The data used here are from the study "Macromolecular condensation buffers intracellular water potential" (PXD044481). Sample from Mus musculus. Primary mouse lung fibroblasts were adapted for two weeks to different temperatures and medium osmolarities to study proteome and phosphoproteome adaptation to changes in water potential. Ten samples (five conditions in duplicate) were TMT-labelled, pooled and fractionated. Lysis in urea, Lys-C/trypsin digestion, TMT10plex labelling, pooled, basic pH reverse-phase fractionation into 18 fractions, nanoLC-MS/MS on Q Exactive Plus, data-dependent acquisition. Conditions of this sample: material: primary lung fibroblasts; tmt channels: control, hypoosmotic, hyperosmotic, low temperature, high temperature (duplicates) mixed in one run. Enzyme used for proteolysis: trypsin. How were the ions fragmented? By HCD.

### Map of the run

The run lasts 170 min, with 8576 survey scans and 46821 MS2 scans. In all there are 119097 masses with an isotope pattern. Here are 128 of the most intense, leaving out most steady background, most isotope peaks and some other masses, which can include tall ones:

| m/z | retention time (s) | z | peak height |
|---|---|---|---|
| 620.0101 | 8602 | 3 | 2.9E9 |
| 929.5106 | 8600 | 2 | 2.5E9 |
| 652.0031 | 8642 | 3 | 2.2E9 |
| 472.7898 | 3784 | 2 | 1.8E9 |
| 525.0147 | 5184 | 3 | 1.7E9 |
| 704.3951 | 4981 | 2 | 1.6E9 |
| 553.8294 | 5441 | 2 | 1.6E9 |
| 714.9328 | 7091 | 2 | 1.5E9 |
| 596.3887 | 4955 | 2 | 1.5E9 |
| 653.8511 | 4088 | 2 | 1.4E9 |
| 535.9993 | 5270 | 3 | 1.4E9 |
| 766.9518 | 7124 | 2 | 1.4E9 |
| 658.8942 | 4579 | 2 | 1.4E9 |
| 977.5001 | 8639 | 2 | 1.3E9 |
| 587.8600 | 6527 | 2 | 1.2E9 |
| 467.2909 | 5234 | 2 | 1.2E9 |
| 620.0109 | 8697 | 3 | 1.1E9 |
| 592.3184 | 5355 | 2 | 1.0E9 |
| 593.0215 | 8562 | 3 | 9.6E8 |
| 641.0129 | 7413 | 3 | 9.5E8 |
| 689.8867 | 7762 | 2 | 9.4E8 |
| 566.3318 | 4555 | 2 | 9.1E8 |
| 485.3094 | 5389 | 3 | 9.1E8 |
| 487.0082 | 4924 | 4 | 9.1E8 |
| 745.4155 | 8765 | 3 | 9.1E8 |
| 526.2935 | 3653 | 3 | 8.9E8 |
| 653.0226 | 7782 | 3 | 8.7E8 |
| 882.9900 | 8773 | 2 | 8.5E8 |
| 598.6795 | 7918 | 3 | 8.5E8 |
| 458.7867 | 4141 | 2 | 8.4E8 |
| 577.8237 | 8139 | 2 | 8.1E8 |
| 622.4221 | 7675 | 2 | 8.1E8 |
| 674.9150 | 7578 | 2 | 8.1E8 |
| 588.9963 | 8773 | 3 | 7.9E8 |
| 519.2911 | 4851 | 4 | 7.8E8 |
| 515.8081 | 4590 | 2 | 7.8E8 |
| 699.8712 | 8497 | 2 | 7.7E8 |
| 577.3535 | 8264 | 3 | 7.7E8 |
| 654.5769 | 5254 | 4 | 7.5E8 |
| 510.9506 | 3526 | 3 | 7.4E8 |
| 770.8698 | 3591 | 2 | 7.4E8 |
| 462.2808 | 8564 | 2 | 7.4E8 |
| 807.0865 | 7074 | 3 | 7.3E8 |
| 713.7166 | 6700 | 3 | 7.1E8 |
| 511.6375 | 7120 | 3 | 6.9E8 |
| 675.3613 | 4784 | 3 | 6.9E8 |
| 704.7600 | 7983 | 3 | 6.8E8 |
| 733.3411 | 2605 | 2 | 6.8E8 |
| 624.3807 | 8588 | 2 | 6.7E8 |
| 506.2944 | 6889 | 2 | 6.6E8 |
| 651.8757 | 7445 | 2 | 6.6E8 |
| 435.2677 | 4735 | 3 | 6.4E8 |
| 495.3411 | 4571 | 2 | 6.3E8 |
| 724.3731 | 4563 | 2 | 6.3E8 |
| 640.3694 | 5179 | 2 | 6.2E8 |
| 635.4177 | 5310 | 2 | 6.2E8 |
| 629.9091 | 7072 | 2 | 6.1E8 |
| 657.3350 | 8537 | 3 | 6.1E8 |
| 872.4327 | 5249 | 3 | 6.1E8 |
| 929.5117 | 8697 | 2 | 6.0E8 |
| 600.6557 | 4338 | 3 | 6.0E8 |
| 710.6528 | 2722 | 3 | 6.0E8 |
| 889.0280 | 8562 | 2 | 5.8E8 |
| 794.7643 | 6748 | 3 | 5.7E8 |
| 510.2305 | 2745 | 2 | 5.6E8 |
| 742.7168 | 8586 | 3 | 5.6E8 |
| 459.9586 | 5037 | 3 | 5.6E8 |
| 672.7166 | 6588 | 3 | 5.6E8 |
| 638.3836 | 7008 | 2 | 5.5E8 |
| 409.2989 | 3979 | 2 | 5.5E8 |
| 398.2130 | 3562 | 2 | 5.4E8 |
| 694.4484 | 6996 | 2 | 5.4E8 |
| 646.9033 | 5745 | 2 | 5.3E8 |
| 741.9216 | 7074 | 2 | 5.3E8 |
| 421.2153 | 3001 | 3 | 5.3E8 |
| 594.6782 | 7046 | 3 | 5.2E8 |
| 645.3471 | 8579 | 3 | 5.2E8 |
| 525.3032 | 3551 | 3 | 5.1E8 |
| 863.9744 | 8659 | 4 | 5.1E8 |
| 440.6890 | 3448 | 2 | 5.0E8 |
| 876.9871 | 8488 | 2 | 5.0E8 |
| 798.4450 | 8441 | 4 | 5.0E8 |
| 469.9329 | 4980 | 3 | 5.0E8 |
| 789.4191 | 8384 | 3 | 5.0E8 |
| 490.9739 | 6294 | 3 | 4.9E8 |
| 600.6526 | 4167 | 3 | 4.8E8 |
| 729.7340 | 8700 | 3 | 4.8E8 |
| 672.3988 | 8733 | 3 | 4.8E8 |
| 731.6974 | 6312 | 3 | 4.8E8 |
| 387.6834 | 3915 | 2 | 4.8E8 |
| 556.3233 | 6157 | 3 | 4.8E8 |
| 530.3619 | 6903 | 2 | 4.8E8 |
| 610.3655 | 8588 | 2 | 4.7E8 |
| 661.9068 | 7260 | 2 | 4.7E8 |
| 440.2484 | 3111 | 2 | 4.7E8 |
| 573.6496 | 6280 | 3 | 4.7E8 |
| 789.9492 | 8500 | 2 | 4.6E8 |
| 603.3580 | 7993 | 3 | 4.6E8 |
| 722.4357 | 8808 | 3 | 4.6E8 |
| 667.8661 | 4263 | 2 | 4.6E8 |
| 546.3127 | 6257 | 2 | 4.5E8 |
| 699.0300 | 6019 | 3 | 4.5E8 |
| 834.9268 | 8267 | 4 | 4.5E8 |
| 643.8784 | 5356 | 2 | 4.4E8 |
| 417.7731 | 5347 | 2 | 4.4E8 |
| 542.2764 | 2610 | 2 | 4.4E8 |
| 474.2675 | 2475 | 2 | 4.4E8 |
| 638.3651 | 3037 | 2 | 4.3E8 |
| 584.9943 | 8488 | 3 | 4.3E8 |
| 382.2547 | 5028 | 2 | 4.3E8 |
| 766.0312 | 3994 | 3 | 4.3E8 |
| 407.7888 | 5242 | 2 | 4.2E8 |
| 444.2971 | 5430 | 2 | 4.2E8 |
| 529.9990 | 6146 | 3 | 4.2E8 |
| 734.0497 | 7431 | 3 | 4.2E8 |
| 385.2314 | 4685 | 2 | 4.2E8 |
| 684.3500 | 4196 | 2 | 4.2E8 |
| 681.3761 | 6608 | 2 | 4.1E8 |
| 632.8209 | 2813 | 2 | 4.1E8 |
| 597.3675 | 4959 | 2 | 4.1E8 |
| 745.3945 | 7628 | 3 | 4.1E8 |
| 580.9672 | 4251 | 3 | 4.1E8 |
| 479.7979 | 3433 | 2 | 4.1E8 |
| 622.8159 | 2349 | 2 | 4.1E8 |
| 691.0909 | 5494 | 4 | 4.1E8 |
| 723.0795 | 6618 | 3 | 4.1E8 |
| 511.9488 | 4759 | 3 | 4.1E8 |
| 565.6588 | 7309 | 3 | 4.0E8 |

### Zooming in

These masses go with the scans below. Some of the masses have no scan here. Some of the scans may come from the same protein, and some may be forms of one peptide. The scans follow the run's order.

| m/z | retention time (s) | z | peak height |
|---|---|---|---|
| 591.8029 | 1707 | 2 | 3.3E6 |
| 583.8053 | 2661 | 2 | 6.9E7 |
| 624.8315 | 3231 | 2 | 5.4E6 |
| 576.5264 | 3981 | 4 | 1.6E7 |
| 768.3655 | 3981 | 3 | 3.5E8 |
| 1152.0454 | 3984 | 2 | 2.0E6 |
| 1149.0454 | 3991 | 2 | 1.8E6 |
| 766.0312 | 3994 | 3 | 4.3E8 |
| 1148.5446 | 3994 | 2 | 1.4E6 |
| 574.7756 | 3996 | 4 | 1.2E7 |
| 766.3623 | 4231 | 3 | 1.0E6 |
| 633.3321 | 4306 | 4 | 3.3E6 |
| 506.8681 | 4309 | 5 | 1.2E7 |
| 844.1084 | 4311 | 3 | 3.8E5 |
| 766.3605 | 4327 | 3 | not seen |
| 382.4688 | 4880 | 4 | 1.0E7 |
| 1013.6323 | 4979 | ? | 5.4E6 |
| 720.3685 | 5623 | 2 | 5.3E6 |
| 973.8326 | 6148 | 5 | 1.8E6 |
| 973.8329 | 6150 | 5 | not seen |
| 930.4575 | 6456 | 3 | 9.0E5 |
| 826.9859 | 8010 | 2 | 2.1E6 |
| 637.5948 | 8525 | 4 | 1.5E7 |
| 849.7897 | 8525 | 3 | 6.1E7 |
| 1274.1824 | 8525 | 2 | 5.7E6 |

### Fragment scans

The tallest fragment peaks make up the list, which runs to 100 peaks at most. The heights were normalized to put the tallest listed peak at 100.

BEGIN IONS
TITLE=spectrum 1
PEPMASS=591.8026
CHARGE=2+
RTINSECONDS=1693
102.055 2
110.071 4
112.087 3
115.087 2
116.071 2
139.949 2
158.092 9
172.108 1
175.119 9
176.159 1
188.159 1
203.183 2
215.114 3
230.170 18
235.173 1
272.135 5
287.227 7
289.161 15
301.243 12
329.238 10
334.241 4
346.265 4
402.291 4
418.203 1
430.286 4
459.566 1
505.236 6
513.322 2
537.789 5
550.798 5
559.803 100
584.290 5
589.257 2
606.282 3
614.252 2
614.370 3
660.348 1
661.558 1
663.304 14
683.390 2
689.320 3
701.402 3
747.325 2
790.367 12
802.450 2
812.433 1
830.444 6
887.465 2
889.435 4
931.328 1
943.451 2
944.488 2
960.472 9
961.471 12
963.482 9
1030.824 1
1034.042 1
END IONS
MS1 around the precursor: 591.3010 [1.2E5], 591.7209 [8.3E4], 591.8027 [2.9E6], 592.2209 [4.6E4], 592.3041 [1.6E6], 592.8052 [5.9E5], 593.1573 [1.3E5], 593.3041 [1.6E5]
Peak identities: [(559.803, "p-CH4SO²⁺"), (230.170, "tag ion"), (289.161, "y3"), (790.367, "y8-CH4SO"), (301.243, "a1"), (329.238, "b1"), (175.119, "y1"), (158.092, "y1-NH3"), (830.444, "b6-CH4SO"), (505.236, "y5"), (272.135, "y3-NH3"), (430.286, "b2"), (402.291, "a2"), (701.402, "b5-CH4SO"), (112.087, "immonium R-NH3"), (606.282, "y6"), (689.320, "y7-CH4SO"), (215.114, "y2-NH3"), (614.370, "b4-CH4SO"), (944.488, "b8-CH4SO"), (513.322, "b3-CH4SO"), (887.465, "b7-CH4SO"), (589.257, "y6-NH3"), (102.055, "immonium E"), (418.203, "y4")]
What it could be:
#1 (tmt)-VTM(ox)TSEGGR (99%)
Source protein: Basement membrane-specific heparan sulfate proteoglycan core protein (Hspg2, Q05793)

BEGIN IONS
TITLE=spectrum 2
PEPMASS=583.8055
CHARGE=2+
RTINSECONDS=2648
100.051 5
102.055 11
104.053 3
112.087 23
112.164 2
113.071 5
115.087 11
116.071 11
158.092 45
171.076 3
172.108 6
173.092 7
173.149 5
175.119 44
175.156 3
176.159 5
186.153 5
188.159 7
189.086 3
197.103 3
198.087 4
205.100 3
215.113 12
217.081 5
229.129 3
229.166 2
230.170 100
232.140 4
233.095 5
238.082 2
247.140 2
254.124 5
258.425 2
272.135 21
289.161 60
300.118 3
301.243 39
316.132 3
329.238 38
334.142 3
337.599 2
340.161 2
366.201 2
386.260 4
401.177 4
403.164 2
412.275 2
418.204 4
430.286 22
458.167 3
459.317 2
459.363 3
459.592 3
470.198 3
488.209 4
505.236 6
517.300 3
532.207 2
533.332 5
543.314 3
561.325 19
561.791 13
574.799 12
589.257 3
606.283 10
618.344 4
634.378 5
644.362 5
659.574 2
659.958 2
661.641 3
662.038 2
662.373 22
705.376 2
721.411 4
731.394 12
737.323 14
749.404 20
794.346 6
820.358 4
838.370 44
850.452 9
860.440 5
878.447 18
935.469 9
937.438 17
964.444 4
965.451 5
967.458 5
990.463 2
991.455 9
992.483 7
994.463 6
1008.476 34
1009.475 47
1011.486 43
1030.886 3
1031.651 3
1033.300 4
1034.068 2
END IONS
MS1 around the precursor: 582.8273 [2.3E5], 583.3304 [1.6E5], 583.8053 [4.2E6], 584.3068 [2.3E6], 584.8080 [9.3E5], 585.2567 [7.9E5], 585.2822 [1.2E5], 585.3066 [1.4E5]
Relative to scan 1, this peptide measures about 15.99 Da lighter. Recurring here: that scan's b1, b2, y1, y3, y4, y5 and y6.
Peak identities: [(230.170, "tag ion"), (289.161, "y3"), (158.092, "y1-NH3"), (838.370, "y8"), (175.119, "y1"), (301.243, "a1"), (329.238, "b1"), (112.087, "immonium R-NH3"), (662.373, "b4"), (430.286, "b2"), (272.135, "y3-NH3"), (749.404, "b5"), (561.325, "b3"), (878.447, "b6"), (737.323, "y7"), (215.113, "y2-NH3"), (574.799, "p-H2O²⁺"), (731.394, "b5-H2O"), (102.055, "immonium E"), (606.283, "y6"), (850.452, "a6"), (935.469, "b7"), (992.483, "b8"), (505.236, "y5"), (644.362, "b4-H2O"), (533.332, "a3"), (233.095, "internal-TM"), (860.440, "b6-H2O"), (634.378, "a4"), (217.081, "internal-SE"), (721.411, "a5"), (401.177, "y4-NH3"), (820.358, "y8-H2O"), (418.204, "y4"), (488.209, "y5-NH3"), (232.140, "y2"), (104.053, "immonium M"), (205.100, "internal-TM-CO"), (334.142, "internal-TMT"), (189.086, "internal-TS"), (316.132, "internal-TMT-H2O"), (543.314, "b3-H2O"), (171.076, "internal-TS-H2O"), (589.257, "y6-NH3"), (412.275, "b2-H2O")]
What it could be:
#1 (tmt)-VTMTSEGGR (99%)
Source protein: Basement membrane-specific heparan sulfate proteoglycan core protein (Hspg2, Q05793)

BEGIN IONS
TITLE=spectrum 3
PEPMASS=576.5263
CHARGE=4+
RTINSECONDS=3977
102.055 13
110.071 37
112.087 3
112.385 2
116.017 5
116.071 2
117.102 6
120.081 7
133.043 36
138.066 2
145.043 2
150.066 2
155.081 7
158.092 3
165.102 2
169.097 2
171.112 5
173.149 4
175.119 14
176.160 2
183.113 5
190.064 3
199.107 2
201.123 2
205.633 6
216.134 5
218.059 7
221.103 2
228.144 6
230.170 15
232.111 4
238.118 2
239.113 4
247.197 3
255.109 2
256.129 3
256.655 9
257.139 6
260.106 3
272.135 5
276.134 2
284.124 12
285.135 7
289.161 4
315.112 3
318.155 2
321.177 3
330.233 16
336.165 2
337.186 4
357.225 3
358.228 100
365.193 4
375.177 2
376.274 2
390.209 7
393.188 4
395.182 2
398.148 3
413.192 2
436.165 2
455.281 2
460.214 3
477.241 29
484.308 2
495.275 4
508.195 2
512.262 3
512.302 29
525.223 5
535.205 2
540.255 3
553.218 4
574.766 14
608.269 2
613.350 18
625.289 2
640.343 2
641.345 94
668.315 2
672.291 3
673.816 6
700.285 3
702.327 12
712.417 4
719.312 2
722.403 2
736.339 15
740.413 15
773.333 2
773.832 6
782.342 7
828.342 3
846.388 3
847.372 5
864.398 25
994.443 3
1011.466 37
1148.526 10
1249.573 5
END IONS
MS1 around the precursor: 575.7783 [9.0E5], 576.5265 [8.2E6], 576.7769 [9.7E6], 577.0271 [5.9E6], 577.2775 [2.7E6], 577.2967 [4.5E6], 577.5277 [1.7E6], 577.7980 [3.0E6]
Peak identities: [(358.228, "b1"), (641.345, "b4"), (110.071, "immonium H"), (1011.466, "y8"), (133.043, "immonium C(cam)"), (512.302, "b3"), (477.241, "y4"), (864.398, "y7"), (613.350, "a4"), (330.233, "a1"), (736.339, "y6"), (230.170, "tag ion"), (740.413, "b5"), (574.766, "y9²⁺"), (175.119, "y1"), (102.055, "immonium E"), (284.124, "internal-PGE"), (702.327, "y12²⁺"), (1148.526, "y9"), (285.135, "internal-HF"), (782.342, "y13²⁺"), (218.059, "internal-C(cam)G"), (155.081, "internal-PG"), (390.209, "y3"), (120.081, "immonium F"), (773.832, "y13-NH3²⁺"), (673.816, "y11²⁺"), (257.139, "internal-HF-CO"), (272.135, "y2-NH3"), (1249.573, "y10"), (171.112, "internal-PT-CO"), (847.372, "y7-NH3"), (232.111, "internal-VC(cam)-CO"), (712.417, "a5"), (239.113, "internal-TH"), (289.161, "y2"), (495.275, "b3-NH3"), (393.188, "internal-GPTH"), (315.112, "internal-C(cam)GP"), (190.064, "internal-C(cam)G-CO"), (260.106, "internal-VC(cam)"), (256.129, "internal-GPT"), (112.087, "immonium R-NH3"), (460.214, "y4-NH3"), (994.443, "y8-NH3"), (158.092, "y1-NH3"), (846.388, "y7-H2O"), (455.281, "b2"), (276.134, "internal-FQ"), (484.308, "a3"), (773.333, "y13-H2O²⁺"), (318.155, "internal-PTH-H2O"), (336.165, "internal-PTH"), (625.289, "y10²⁺"), (238.118, "internal-GPT-H2O"), (199.107, "internal-PT"), (413.192, "internal-HFQ"), (221.103, "internal-TH-H2O"), (436.165, "internal-FQC(cam)"), (722.403, "b5-H2O"), (719.312, "y6-NH3")]
What it could be:
#1 (tmt)-QPGEVC(cam)GPTHFQC(cam)VSTNR (99%)
Source protein: Basement membrane-specific heparan sulfate proteoglycan core protein (Hspg2, Q05793)

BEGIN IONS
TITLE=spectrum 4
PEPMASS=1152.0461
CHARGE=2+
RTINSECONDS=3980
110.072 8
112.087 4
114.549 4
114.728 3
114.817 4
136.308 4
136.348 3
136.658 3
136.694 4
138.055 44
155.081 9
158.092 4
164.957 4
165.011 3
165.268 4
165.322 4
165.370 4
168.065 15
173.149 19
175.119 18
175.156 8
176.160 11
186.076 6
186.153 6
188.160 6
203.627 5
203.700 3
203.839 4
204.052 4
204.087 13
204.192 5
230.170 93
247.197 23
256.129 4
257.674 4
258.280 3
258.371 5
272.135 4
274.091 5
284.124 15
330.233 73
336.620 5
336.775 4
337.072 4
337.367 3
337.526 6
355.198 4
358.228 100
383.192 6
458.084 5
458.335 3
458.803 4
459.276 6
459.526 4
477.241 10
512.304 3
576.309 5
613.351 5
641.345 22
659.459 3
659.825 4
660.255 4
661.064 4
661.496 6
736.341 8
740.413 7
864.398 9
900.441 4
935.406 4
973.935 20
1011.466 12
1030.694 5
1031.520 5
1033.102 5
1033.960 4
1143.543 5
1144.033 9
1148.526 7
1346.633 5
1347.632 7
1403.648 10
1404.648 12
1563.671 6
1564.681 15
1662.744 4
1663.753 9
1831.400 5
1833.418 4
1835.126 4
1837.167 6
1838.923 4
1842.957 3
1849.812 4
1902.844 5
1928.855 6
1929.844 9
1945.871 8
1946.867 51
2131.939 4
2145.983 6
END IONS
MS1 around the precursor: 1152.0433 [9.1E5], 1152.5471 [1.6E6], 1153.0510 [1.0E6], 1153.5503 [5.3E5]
The same neutral mass as scan 3, at another charge and at about the same time. The peaks in common include that scan's b4, b5, y1, y4, y6, y7, y8 and y9.
Peak identities: [(358.228, "b1"), (230.170, "tag ion"), (330.233, "a1"), (641.345, "b4"), (175.119, "y1"), (284.124, "internal-PGE"), (1404.648, "y12 M+1"), (1011.466, "y8"), (1403.648, "y12"), (477.241, "y4"), (864.398, "y7"), (110.072, "immonium H"), (1945.871, "y17"), (736.341, "y6"), (740.413, "b5"), (1148.526, "y9"), (1347.632, "y11 M+1"), (383.192, "internal-PGEV"), (1563.671, "y13"), (613.351, "a4"), (1346.633, "y11"), (576.309, "y5"), (900.441, "b6"), (112.087, "immonium R-NH3"), (158.092, "y1-NH3"), (272.135, "y2-NH3"), (1662.744, "y14"), (256.129, "internal-GPT"), (512.304, "b3")]
What it could be:
#1 (tmt)-QPGEVC(cam)GPTHFQC(cam)VSTNR (99%)
Source protein: Basement membrane-specific heparan sulfate proteoglycan core protein (Hspg2, Q05793)

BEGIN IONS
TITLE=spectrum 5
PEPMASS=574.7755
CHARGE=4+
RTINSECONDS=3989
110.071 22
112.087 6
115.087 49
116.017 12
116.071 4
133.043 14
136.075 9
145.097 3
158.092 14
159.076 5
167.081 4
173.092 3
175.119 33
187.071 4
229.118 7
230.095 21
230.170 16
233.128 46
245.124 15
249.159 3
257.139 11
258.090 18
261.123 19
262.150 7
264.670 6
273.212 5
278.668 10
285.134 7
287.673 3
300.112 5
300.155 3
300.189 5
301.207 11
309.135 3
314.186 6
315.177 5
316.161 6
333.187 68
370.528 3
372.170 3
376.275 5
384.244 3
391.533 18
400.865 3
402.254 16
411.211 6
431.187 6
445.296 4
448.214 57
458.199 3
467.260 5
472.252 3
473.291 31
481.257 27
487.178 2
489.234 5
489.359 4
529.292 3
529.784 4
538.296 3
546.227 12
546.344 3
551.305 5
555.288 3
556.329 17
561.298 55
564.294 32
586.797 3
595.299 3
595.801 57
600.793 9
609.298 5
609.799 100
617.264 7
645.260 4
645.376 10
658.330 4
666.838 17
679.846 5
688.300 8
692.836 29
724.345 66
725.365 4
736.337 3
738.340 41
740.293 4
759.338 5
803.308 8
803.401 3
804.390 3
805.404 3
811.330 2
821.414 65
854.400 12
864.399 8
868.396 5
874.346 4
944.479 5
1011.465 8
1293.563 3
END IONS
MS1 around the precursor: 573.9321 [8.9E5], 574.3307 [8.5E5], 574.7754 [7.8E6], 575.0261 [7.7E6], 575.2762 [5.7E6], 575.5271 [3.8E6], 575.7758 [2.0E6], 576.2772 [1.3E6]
Peak identities: [(609.799, "b9²⁺"), (333.187, "y3"), (821.414, "y7"), (448.214, "y4"), (561.298, "y5"), (233.128, "internal-PY-CO"), (738.340, "b11²⁺"), (175.119, "y1"), (473.291, "b3"), (481.257, "b7²⁺"), (230.095, "internal-PC(cam)-CO"), (261.123, "internal-PY"), (258.090, "internal-PC(cam)"), (556.329, "b4-H2O"), (402.254, "b2"), (230.170, "tag ion"), (245.124, "y2-NH3"), (158.092, "y1-NH3"), (133.043, "immonium C(cam)"), (301.207, "b1"), (645.376, "b5"), (600.793, "b9-H2O²⁺"), (136.075, "immonium Y"), (229.118, "internal-ID"), (262.150, "y2"), (112.087, "immonium R-NH3"), (431.187, "y4-NH3"), (411.211, "y7²⁺"), (316.161, "y3-NH3"), (273.212, "a1"), (315.177, "y3-H2O"), (944.479, "b7-NH3"), (489.234, "internal-PYID"), (868.396, "b13²⁺"), (159.076, "internal-AS"), (187.071, "internal-DA"), (658.330, "b10²⁺"), (529.784, "b8²⁺"), (445.296, "a3"), (803.401, "y7-H2O"), (173.092, "internal-TA"), (384.244, "b2-H2O"), (805.404, "b6"), (300.155, "internal-IDA"), (804.390, "y7-NH3"), (145.097, "internal-TA-CO"), (472.252, "b7-H2O²⁺")]
What it could be:
#1 (tmt)-ATATAC(cam)RPC(cam)PC(cam)PYIDASR (99%)
Source protein: Basement membrane-specific heparan sulfate proteoglycan core protein (Hspg2, Q05793)

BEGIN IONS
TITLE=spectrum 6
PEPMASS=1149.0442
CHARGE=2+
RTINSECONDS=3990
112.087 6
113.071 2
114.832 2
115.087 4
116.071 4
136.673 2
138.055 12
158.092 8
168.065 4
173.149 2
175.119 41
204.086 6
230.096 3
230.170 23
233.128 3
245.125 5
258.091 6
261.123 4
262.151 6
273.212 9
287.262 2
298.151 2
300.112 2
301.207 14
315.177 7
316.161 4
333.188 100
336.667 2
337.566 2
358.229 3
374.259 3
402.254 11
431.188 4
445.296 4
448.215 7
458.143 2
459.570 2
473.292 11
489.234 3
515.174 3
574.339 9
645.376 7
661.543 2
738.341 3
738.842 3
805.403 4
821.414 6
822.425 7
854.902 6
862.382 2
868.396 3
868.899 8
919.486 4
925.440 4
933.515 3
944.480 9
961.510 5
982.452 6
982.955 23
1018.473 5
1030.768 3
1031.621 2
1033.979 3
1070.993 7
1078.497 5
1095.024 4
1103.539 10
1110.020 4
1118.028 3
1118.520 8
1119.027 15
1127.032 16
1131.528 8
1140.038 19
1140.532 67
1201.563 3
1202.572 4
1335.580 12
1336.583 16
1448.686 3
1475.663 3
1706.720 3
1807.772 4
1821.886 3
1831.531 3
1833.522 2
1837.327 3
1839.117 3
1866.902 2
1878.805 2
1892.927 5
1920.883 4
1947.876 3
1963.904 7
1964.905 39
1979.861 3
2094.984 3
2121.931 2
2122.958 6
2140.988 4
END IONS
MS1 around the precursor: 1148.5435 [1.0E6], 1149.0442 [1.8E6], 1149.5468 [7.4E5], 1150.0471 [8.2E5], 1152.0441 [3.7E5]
Peak identities: [(333.188, "y3"), (1140.532, "p-NH3²⁺ M+1"), (175.119, "y1"), (1964.905, "b15 M+1"), (230.170, "tag ion"), (982.955, "b15²⁺ M+1"), (1140.038, "p-NH3²⁺"), (1336.583, "y11 M+1"), (301.207, "b1"), (1335.580, "y11"), (402.254, "b2"), (473.292, "b3"), (944.480, "b7-NH3"), (273.212, "a1"), (574.339, "b4"), (158.092, "y1-NH3"), (868.899, "b13²⁺ M+1"), (1963.904, "b15"), (645.376, "b5"), (448.215, "y4"), (315.177, "y3-H2O"), (822.425, "y7 M+1"), (258.091, "internal-PC(cam)"), (262.151, "y2"), (821.414, "y7"), (982.452, "b15²⁺"), (112.087, "immonium R-NH3"), (961.510, "b7"), (245.125, "y2-NH3"), (1078.497, "y9"), (805.403, "b6"), (445.296, "a3"), (316.161, "y3-NH3"), (1202.572, "b9-NH3 M+1"), (261.123, "internal-PY"), (431.188, "y4-NH3"), (738.842, "b11²⁺ M+1"), (868.396, "b13²⁺"), (233.128, "internal-PY-CO"), (230.096, "internal-PC(cam)-CO"), (489.234, "internal-PYID"), (933.515, "a7"), (374.259, "a2"), (1201.563, "b9-NH3"), (1475.663, "b11"), (515.174, "internal-PC(cam)PC(cam)"), (738.341, "b11²⁺")]
What it could be:
#1 (tmt)-ATATAC(cam)RPC(cam)PC(cam)PYIDASR via the M+1 peak (99%)
Source protein: Basement membrane-specific heparan sulfate proteoglycan core protein (Hspg2, Q05793)

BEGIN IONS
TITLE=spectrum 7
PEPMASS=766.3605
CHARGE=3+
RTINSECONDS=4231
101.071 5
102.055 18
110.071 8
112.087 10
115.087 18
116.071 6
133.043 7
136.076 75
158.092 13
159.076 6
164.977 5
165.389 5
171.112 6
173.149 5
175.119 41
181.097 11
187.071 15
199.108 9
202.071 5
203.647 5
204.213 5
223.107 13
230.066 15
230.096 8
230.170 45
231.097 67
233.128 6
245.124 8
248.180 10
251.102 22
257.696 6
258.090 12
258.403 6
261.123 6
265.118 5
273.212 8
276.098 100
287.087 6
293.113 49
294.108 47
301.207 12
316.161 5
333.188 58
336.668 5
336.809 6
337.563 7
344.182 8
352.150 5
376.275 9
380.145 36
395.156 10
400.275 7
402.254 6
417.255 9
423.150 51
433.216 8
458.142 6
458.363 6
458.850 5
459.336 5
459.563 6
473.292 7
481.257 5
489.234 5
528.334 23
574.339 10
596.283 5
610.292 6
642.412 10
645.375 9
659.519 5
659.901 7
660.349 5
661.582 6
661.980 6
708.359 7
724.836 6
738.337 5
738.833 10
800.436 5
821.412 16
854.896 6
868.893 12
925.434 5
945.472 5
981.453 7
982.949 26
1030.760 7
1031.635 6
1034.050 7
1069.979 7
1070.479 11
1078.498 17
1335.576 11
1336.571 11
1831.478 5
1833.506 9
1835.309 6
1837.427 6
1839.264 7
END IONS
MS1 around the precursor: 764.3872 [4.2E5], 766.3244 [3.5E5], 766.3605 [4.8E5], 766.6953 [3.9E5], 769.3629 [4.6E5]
Peak identities: -
What it could be: none found

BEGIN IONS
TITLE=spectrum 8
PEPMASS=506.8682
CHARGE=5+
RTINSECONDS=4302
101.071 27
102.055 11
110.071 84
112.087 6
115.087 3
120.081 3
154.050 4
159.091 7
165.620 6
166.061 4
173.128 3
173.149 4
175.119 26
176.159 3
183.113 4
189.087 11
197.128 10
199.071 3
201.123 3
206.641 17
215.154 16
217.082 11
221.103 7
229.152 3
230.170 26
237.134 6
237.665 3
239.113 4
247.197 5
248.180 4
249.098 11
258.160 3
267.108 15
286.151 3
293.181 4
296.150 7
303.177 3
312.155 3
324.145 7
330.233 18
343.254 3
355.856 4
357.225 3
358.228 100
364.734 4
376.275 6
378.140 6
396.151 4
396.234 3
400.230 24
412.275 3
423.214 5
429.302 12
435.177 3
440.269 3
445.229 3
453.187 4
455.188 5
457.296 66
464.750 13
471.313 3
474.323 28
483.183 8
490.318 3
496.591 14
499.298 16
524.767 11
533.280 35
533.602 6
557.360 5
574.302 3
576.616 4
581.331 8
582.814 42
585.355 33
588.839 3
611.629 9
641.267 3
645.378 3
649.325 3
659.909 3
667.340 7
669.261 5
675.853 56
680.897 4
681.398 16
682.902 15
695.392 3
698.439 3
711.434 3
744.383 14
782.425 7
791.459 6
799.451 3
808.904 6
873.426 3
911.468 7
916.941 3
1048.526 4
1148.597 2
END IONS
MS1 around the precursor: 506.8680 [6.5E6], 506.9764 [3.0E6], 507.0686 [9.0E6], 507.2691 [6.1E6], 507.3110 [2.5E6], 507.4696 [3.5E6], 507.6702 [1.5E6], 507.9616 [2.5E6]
Peak identities: [(358.228, "b1"), (110.071, "immonium H"), (457.296, "b2"), (675.853, "y11²⁺"), (582.814, "y10²⁺"), (533.280, "y9²⁺"), (585.355, "b3"), (101.071, "immonium Q"), (175.119, "y1"), (230.170, "tag ion"), (400.230, "y7²⁺"), (330.233, "a1"), (499.298, "y4"), (267.108, "internal-EH"), (496.591, "y12³⁺"), (744.383, "y12²⁺"), (464.750, "y8²⁺"), (429.302, "a2"), (249.098, "internal-EH-H2O"), (217.082, "internal-SE"), (524.767, "y9-NH3²⁺"), (102.055, "immonium E"), (189.087, "internal-SE-CO"), (197.128, "internal-PV"), (611.629, "y15³⁺"), (483.183, "internal-SEEH"), (296.150, "internal-HW-CO"), (324.145, "internal-HW"), (159.091, "immonium W"), (782.425, "y7-NH3"), (667.340, "y11-NH3²⁺"), (911.468, "y8-NH3"), (112.087, "immonium R-NH3"), (808.904, "y13²⁺"), (378.140, "internal-EEH-H2O"), (237.134, "internal-VH"), (557.360, "a3"), (423.214, "internal-HWV"), (355.856, "y9³⁺"), (396.151, "internal-EEH"), (453.187, "internal-EHW"), (239.113, "internal-EH-CO"), (1048.526, "y9-NH3"), (183.113, "internal-LS-H2O"), (916.941, "y15²⁺"), (173.128, "internal-LS-CO"), (199.071, "internal-SE-H2O"), (440.269, "b2-NH3"), (698.439, "b4"), (799.451, "y7"), (435.177, "internal-EHW-H2O"), (303.177, "y2"), (574.302, "y10-NH3²⁺"), (286.151, "y2-NH3"), (873.426, "y14²⁺"), (649.325, "y16³⁺"), (695.392, "y6-NH3"), (201.123, "internal-LS")]
What it could be:
#1 (tmt)-QVQLSEEHWVHESGRPVQR (99%)
Source protein: Basement membrane-specific heparan sulfate proteoglycan core protein (Hspg2, Q05793)

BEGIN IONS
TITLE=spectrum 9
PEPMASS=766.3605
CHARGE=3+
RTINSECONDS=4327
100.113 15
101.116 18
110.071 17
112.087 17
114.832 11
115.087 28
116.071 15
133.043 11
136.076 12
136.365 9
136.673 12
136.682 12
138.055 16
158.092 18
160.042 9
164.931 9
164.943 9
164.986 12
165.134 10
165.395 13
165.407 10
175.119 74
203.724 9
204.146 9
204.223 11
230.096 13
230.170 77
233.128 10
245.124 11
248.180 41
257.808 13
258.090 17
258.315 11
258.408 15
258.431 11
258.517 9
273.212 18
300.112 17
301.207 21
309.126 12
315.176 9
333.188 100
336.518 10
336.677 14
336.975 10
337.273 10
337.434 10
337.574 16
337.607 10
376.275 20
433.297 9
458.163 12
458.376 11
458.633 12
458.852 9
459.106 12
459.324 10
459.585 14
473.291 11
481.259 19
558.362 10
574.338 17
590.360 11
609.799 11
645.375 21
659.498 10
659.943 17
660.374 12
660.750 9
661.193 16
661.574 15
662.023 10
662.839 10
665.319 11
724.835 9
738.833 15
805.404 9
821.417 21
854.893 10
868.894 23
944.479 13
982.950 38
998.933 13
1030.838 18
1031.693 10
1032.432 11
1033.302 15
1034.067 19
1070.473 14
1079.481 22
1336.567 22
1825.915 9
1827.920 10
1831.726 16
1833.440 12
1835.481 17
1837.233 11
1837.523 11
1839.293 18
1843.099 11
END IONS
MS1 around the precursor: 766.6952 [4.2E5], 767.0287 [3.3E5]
Peak identities: -
What it could be: no reliable match

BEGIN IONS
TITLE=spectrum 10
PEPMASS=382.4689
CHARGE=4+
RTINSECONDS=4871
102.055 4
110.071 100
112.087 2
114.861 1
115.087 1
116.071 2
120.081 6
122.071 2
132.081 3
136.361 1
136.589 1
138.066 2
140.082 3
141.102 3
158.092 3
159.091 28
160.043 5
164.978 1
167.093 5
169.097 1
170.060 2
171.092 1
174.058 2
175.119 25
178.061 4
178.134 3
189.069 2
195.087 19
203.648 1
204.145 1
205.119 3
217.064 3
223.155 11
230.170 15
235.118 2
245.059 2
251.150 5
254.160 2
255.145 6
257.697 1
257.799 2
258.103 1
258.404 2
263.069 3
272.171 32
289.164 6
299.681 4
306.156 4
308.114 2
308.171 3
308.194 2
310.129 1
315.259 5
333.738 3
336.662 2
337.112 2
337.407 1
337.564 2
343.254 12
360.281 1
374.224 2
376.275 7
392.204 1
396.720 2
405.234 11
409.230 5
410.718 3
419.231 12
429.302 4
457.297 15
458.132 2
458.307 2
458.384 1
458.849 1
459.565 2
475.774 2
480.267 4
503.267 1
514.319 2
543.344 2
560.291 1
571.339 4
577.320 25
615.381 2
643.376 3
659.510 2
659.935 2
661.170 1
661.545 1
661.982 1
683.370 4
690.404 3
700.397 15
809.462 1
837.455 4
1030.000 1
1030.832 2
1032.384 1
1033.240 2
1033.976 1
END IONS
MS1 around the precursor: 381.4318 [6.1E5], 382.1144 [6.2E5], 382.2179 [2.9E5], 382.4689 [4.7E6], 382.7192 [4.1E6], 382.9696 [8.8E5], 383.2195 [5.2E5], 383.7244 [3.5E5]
Peak identities: [(110.071, "immonium H"), (272.171, "y2"), (159.091, "immonium W"), (577.320, "y5"), (175.119, "y1"), (195.087, "internal-GH"), (700.397, "b4"), (230.170, "tag ion"), (457.297, "b2"), (419.231, "b5²⁺"), (343.254, "b1"), (223.155, "internal-HI-CO"), (255.145, "y2-NH3"), (289.164, "y5²⁺"), (315.259, "a1"), (409.230, "y3"), (251.150, "internal-HI"), (167.093, "internal-GH-CO"), (837.455, "b5"), (306.156, "internal-PAH"), (480.267, "y4"), (429.302, "a2"), (683.370, "b4-NH3"), (158.092, "y1-NH3"), (690.404, "y6"), (410.718, "b5-NH3²⁺"), (643.376, "b3"), (205.119, "y3²⁺"), (141.102, "internal-PA-CO"), (308.171, "internal-GHI"), (112.087, "immonium R-NH3"), (615.381, "a3"), (254.160, "y2-H2O"), (235.118, "internal-HP"), (475.774, "b6²⁺"), (560.291, "y5-NH3"), (136.589, "y2²⁺"), (169.097, "internal-PA"), (809.462, "a5"), (392.204, "y3-NH3")]
What it could be:
#1 (tmt)-LNWGHIPAHPR (99%)
Source protein: Basement membrane-specific heparan sulfate proteoglycan core protein (Hspg2, Q05793)

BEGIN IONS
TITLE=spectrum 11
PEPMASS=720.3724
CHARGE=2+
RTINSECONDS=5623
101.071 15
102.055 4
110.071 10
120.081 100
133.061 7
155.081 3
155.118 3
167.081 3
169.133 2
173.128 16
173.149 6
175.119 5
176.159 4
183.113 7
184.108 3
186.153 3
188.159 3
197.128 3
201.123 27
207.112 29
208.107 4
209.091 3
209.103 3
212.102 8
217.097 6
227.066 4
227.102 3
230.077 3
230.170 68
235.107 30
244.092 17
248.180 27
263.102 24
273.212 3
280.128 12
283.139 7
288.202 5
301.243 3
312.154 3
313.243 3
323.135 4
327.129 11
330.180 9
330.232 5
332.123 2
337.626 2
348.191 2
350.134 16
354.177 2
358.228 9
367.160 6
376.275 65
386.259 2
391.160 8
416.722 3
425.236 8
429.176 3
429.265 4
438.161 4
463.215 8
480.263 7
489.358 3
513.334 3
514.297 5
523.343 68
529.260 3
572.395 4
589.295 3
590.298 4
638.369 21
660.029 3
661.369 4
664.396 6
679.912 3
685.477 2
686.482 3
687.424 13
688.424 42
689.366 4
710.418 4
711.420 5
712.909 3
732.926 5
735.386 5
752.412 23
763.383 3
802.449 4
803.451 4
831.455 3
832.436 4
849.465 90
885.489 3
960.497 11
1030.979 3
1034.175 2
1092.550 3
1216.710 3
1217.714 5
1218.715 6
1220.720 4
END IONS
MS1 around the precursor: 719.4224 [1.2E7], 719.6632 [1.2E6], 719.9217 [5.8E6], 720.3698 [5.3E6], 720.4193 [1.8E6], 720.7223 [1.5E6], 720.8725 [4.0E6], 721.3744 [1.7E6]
Peak identities: [(120.081, "immonium F"), (849.465, "y5"), (523.343, "y2"), (230.170, "tag ion"), (376.275, "y1"), (235.107, "internal-SF"), (207.112, "internal-SF-CO"), (201.123, "b2"), (263.102, "internal-FD"), (752.412, "y4"), (638.369, "y3"), (244.092, "internal-DQ"), (173.128, "a2"), (350.134, "internal-SFD"), (101.071, "immonium Q"), (960.497, "y6-NH3"), (327.129, "internal-PND"), (330.180, "b3-H2O"), (463.215, "b4"), (391.160, "internal-FDQ"), (212.102, "internal-PN"), (425.236, "y5²⁺"), (183.113, "b2-H2O"), (480.263, "y6-H2O²⁺"), (217.097, "internal-SF-H2O"), (735.386, "y4-NH3"), (832.436, "y5-NH3"), (831.455, "y5-H2O"), (416.722, "y5-NH3²⁺"), (1092.550, "y7"), (184.108, "internal-PN-CO"), (230.077, "internal-ND"), (332.123, "internal-SFD-H2O"), (348.191, "b3")]
What it could be:
#1 LSFDQPNDFK(tmt) (99%)
Source protein: Basement membrane-specific heparan sulfate proteoglycan core protein (Hspg2, Q05793)

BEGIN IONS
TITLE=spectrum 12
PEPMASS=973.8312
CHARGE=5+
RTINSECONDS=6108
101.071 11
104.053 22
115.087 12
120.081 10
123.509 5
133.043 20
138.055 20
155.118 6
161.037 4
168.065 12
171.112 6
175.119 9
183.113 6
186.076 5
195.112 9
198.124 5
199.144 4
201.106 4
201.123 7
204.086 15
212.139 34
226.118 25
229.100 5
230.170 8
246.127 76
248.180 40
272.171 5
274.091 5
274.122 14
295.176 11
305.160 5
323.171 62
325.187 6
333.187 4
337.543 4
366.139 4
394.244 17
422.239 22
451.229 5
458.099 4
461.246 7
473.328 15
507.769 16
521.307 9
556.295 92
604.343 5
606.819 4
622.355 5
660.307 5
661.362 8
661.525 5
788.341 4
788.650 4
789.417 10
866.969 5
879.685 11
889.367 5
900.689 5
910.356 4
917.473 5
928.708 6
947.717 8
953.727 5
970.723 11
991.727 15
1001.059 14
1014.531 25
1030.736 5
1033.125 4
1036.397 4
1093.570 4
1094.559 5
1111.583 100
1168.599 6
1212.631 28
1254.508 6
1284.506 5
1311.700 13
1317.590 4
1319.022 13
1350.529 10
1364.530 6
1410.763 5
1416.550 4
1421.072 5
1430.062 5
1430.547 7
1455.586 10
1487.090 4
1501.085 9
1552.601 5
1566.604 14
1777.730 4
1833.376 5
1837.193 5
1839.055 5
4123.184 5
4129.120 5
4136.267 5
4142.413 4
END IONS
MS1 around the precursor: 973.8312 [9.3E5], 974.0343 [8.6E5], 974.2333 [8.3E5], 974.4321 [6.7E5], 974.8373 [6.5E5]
Peak identities: [(1111.583, "y10"), (556.295, "y10²⁺"), (323.171, "internal-PPQ"), (1212.631, "y11"), (1014.531, "y9"), (226.118, "internal-PQ"), (422.239, "internal-PPQV"), (104.053, "immonium M"), (133.043, "immonium C(cam)"), (507.769, "y9²⁺"), (1001.059, "b23³⁺"), (1566.604, "b24²⁺"), (1311.700, "y12"), (1319.022, "b20²⁺"), (879.685, "b20³⁺"), (101.071, "immonium Q"), (120.081, "immonium F"), (789.417, "y7"), (521.307, "internal-PPQVV"), (175.119, "y1"), (1501.085, "b23²⁺"), (195.112, "internal-PP"), (661.362, "y6"), (947.717, "b22³⁺"), (230.170, "tag ion"), (201.123, "internal-VT"), (461.246, "y4"), (183.113, "internal-VT-H2O"), (1254.508, "b19²⁺"), (325.187, "internal-PQV"), (928.708, "b21³⁺"), (1094.559, "y10-NH3"), (917.473, "y8"), (622.355, "internal-PPQVVT"), (1421.072, "b22²⁺"), (889.367, "b13²⁺"), (866.969, "y16²⁺"), (229.100, "internal-MP"), (451.229, "internal-PPQQ"), (198.124, "internal-PQ-CO"), (1410.763, "y13"), (333.187, "y3"), (1093.570, "y10-H2O"), (788.341, "b11²⁺"), (1317.590, "b9"), (1777.730, "b13"), (201.106, "internal-MP-CO"), (606.819, "y11²⁺"), (199.144, "internal-VV")]
What it could be:
#1 (tmt)-C(cam)IPASFHC(cam)DEESDC(cam)PDRSDEFGC(cam)MPPQVVTPPQQSIQASR via the M+1 peak (98%)
Source protein: Basement membrane-specific heparan sulfate proteoglycan core protein (Hspg2, Q05793)

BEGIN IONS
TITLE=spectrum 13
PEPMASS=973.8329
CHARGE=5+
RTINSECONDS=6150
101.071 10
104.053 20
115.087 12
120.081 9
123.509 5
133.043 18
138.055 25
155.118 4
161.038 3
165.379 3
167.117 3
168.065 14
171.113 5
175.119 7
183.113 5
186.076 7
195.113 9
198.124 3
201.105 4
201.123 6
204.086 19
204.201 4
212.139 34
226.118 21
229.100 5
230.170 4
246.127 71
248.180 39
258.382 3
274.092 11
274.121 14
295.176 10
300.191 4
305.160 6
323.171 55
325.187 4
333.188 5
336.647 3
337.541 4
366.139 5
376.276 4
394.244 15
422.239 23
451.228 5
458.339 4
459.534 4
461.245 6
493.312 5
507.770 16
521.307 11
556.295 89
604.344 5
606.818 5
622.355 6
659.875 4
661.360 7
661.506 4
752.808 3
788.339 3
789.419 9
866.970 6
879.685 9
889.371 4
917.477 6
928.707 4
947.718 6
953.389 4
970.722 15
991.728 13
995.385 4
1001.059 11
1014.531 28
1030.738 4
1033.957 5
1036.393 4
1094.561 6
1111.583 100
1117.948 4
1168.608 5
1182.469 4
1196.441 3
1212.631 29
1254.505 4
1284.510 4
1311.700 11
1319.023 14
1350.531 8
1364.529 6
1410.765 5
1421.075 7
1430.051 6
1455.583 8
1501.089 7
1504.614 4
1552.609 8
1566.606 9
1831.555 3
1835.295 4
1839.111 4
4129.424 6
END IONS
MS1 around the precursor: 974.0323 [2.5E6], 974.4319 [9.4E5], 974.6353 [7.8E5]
Peak identities: [(1111.583, "y10"), (556.295, "y10²⁺"), (323.171, "internal-PPQ"), (1212.631, "y11"), (1014.531, "y9"), (422.239, "internal-PPQV"), (104.053, "immonium M"), (133.043, "immonium C(cam)"), (507.770, "y9²⁺"), (1319.023, "b20²⁺"), (1001.059, "b23³⁺"), (1311.700, "y12"), (521.307, "internal-PPQVV"), (101.071, "immonium Q"), (879.685, "b20³⁺"), (1566.606, "b24²⁺"), (789.419, "y7"), (120.081, "immonium F"), (661.360, "y6"), (1501.089, "b23²⁺"), (1421.075, "b22²⁺"), (175.119, "y1"), (917.477, "y8"), (461.245, "y4"), (1094.561, "y10-NH3"), (622.355, "internal-PPQVVT"), (866.970, "y16²⁺"), (947.718, "b22³⁺"), (451.228, "internal-PPQQ"), (1410.765, "y13"), (333.188, "y3"), (606.818, "y11²⁺"), (889.371, "b13²⁺"), (230.170, "tag ion"), (1254.505, "b19²⁺"), (325.187, "internal-PQV"), (928.707, "b21³⁺"), (300.191, "internal-VVT"), (788.339, "b11²⁺")]
What it could be:
#1 (tmt)-C(cam)IPASFHC(cam)DEESDC(cam)PDRSDEFGC(cam)MPPQVVTPPQQSIQASR via the M+1 peak (90%)
Source protein: Basement membrane-specific heparan sulfate proteoglycan core protein (Hspg2, Q05793)

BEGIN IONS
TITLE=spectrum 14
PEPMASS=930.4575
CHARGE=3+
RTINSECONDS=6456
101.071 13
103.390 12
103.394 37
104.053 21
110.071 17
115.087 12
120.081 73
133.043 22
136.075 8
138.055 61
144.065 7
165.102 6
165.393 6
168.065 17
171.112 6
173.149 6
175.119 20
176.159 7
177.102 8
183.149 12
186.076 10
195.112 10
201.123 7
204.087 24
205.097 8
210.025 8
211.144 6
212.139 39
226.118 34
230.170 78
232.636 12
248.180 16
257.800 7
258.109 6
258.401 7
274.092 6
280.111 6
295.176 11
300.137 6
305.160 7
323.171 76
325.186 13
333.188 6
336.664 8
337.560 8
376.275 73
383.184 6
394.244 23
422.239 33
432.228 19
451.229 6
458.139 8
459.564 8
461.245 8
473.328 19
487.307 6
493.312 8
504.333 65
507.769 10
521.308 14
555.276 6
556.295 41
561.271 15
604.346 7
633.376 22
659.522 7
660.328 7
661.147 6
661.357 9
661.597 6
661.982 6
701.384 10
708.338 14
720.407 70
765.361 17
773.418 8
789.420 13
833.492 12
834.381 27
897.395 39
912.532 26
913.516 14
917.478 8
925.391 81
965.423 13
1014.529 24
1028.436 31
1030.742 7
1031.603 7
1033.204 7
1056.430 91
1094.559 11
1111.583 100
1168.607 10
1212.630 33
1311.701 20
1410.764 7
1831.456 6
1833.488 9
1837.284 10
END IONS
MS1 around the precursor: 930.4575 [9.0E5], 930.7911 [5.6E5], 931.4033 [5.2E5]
Peak identities: [(1111.583, "y10"), (1056.430, "b7"), (925.391, "b6"), (230.170, "tag ion"), (323.171, "internal-PPQ"), (120.081, "immonium F"), (556.295, "y10²⁺"), (897.395, "a6"), (1212.630, "y11"), (422.239, "internal-PPQV"), (1028.436, "a7"), (1014.529, "y9"), (133.043, "immonium C(cam)"), (104.053, "immonium M"), (1311.701, "y12"), (175.119, "y1"), (432.228, "b2"), (765.361, "b5"), (561.271, "b3"), (521.308, "internal-PPQVV"), (708.338, "b4"), (101.071, "immonium Q"), (325.186, "internal-PQV"), (789.420, "y7"), (1094.559, "y10-NH3"), (507.769, "y9²⁺"), (661.357, "y6"), (461.245, "y4"), (917.478, "y8"), (1410.764, "y13"), (451.229, "internal-PPQQ"), (333.188, "y3")]
What it could be:
#1 (tmt)-SDEFGC(cam)MPPQVVTPPQQSIQASR via the M+1 peak (99%)
Source protein: Basement membrane-specific heparan sulfate proteoglycan core protein (Hspg2, Q05793)

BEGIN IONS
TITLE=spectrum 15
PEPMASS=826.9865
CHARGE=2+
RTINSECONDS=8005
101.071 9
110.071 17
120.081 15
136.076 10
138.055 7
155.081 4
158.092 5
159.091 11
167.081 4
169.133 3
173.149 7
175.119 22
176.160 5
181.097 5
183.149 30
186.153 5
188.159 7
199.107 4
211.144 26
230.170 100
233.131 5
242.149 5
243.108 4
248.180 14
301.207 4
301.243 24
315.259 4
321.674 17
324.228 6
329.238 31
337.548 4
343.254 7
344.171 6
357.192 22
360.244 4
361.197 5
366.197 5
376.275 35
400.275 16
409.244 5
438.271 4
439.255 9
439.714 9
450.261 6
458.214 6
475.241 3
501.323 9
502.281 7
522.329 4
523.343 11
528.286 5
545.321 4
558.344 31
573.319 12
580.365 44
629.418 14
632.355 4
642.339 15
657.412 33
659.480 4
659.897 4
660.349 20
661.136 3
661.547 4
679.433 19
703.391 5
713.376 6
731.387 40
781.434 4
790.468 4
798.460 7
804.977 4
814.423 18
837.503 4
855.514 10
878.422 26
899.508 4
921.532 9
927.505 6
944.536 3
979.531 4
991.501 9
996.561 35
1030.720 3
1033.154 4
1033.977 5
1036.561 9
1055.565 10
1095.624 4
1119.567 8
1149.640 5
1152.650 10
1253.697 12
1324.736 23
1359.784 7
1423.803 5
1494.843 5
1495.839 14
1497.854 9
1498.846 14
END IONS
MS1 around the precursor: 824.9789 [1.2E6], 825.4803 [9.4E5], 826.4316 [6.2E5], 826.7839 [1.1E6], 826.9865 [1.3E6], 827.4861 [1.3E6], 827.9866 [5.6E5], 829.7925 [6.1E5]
Peak identities: [(230.170, "tag ion"), (996.561, "y8"), (657.412, "b5"), (329.238, "b1"), (558.344, "b4"), (301.243, "a1"), (1324.736, "y12"), (175.119, "y1"), (400.275, "b2"), (629.418, "a5"), (1253.697, "y11"), (159.091, "immonium W"), (1152.650, "y10"), (855.514, "b7"), (501.323, "b3"), (798.460, "y6"), (344.171, "y2-NH3"), (458.214, "y3-NH3"), (450.261, "y7²⁺"), (324.228, "internal-PII"), (409.244, "internal-PTPI"), (361.197, "y2"), (158.092, "y1-NH3"), (438.271, "internal-PIIN"), (781.434, "y6-NH3"), (899.508, "y7"), (837.503, "b7-H2O"), (979.531, "y8-NH3"), (1095.624, "y9"), (522.329, "internal-PTPII"), (475.241, "y3")]
What it could be:
#1 (tmt)-VATGVPTPIINWR (99%)
Source protein: Basement membrane-specific heparan sulfate proteoglycan core protein (Hspg2, Q05793)

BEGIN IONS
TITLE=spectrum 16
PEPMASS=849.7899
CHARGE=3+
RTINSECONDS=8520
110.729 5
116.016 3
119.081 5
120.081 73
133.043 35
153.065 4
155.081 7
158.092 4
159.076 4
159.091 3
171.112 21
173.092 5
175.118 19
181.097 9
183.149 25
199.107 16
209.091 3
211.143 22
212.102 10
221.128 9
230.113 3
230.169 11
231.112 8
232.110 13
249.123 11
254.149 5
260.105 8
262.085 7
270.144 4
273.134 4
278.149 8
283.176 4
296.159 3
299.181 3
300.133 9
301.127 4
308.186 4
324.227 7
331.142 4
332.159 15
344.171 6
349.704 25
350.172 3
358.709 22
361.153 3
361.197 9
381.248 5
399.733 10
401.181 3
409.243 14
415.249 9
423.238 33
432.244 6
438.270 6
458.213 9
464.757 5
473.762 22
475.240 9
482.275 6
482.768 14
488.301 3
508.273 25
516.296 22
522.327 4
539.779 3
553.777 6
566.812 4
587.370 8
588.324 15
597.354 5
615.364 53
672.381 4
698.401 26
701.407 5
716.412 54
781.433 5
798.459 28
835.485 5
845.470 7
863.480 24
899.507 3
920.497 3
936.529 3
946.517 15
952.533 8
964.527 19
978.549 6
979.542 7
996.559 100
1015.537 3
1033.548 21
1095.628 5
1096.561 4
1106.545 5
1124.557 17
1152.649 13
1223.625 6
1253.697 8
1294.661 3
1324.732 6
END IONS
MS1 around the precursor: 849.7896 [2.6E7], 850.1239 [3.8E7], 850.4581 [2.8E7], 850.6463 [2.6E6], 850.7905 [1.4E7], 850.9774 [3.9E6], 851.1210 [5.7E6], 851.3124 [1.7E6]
Compared with scan 15, this peptide measures about 894.39 Da heavier. Recurring here: scan 15's y3, y6, y7, y8, y9, y10, y11 and y12. Shifted by that mass: that scan's b1 to 1223.625 (b9 here), b2 to 1294.661 (b10 here).
Peak identities: [(996.559, "y8"), (120.081, "immonium F"), (716.412, "b5"), (615.364, "b4"), (133.043, "immonium C(cam)"), (798.459, "y6"), (698.401, "b5-H2O"), (183.149, "internal-PI-CO"), (863.480, "b6"), (211.143, "internal-PI"), (516.296, "b3"), (171.112, "internal-VA"), (175.118, "y1"), (964.527, "b7"), (1124.557, "b8"), (199.107, "internal-PT"), (332.159, "internal-TFT-H2O"), (946.517, "b7-H2O"), (588.324, "y4"), (409.243, "internal-PTPI"), (232.110, "internal-C(cam)V-CO"), (1152.649, "y10"), (230.169, "tag ion"), (249.123, "internal-TF"), (399.733, "y6²⁺"), (212.102, "internal-QT-H2O"), (221.128, "internal-TF-CO"), (181.097, "internal-PT-H2O"), (458.213, "y3-NH3"), (475.240, "y3"), (361.197, "y2"), (415.249, "b2"), (278.149, "internal-PTP-H2O"), (231.112, "internal-TF-H2O"), (260.105, "internal-C(cam)V"), (587.370, "a4"), (1253.697, "y11"), (262.085, "internal-TC(cam)"), (324.227, "internal-PII"), (155.081, "internal-AT-H2O"), (979.542, "y8-NH3"), (845.470, "b6-H2O"), (344.171, "y2-NH3"), (438.270, "internal-PIIN"), (978.549, "y8-H2O"), (1324.732, "y12"), (1223.625, "b9"), (1095.628, "y9"), (781.433, "y6-NH3"), (701.407, "y5"), (173.092, "internal-AT"), (835.485, "a6"), (254.149, "internal-GVP"), (597.354, "b4-H2O"), (1106.545, "b8-H2O"), (159.076, "internal-TG"), (158.092, "y1-NH3"), (1096.561, "a8"), (522.327, "internal-PTPII"), (331.142, "internal-C(cam)VA"), (273.134, "internal-NW-CO"), (301.127, "internal-NW"), (899.507, "y7"), (488.301, "a3"), (159.091, "immonium W"), (936.529, "a7"), (230.113, "internal-QT"), (1294.661, "b10"), (296.159, "internal-PTP"), (361.153, "internal-TC(cam)V"), (350.172, "internal-TFT")]
What it could be:
#1 (tmt)-GQTVTFTC(cam)VATGVPTPIINWR (99%)
Source protein: Basement membrane-specific heparan sulfate proteoglycan core protein (Hspg2, Q05793)

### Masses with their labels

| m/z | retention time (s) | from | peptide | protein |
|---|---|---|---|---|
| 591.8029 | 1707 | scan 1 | (tmt)-VTM(ox)TSEGGR | Hspg2 |
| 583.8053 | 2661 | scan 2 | (tmt)-VTMTSEGGR | Hspg2 |
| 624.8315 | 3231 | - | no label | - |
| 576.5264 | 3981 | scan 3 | (tmt)-QPGEVC(cam)GPTHFQC(cam)VSTNR | Hspg2 |
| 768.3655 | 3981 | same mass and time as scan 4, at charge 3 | (tmt)-QPGEVC(cam)GPTHFQC(cam)VSTNR | Hspg2 |
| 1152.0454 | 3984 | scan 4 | (tmt)-QPGEVC(cam)GPTHFQC(cam)VSTNR | Hspg2 |
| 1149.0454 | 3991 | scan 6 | (tmt)-ATATAC(cam)RPC(cam)PC(cam)PYIDASR via the M+1 peak | Hspg2 |
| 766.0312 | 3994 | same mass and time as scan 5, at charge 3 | (tmt)-ATATAC(cam)RPC(cam)PC(cam)PYIDASR | Hspg2 |
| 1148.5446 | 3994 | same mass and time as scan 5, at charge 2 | (tmt)-ATATAC(cam)RPC(cam)PC(cam)PYIDASR | Hspg2 |
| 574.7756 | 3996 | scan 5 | (tmt)-ATATAC(cam)RPC(cam)PC(cam)PYIDASR | Hspg2 |
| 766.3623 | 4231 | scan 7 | no label | - |
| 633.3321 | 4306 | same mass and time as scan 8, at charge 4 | (tmt)-QVQLSEEHWVHESGRPVQR | Hspg2 |
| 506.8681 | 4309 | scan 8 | (tmt)-QVQLSEEHWVHESGRPVQR | Hspg2 |
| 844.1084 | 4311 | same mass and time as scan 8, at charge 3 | (tmt)-QVQLSEEHWVHESGRPVQR | Hspg2 |
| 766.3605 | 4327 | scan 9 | no label | - |
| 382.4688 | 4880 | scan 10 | (tmt)-LNWGHIPAHPR | Hspg2 |
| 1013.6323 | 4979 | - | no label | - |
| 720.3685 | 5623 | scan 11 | LSFDQPNDFK(tmt) | Hspg2 |
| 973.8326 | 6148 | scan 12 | (tmt)-C(cam)IPASFHC(cam)DEESDC(cam)PDRSDEFGC(cam)MPPQVVTPPQQSIQASR via the M+1 peak | Hspg2 |
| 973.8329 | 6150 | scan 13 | (tmt)-C(cam)IPASFHC(cam)DEESDC(cam)PDRSDEFGC(cam)MPPQVVTPPQQSIQASR via the M+1 peak | Hspg2 |
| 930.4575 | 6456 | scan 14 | (tmt)-SDEFGC(cam)MPPQVVTPPQQSIQASR via the M+1 peak | Hspg2 |
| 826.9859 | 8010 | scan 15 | (tmt)-VATGVPTPIINWR | Hspg2 |
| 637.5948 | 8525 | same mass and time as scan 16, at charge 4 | (tmt)-GQTVTFTC(cam)VATGVPTPIINWR | Hspg2 |
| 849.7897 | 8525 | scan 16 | (tmt)-GQTVTFTC(cam)VATGVPTPIINWR | Hspg2 |
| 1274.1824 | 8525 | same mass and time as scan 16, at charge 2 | (tmt)-GQTVTFTC(cam)VATGVPTPIINWR | Hspg2 |

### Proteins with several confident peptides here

- Scans 1, 2, 3, 4, 5, 6, 8, 10, 11, 12, 13, 14, 15 and 16: 10 peptides of Basement membrane-specific heparan sulfate proteoglycan core protein (Hspg2, Q05793). These scans cover residues 363-461, 542-551, 661-679 and 806-823 of its 3707 residues.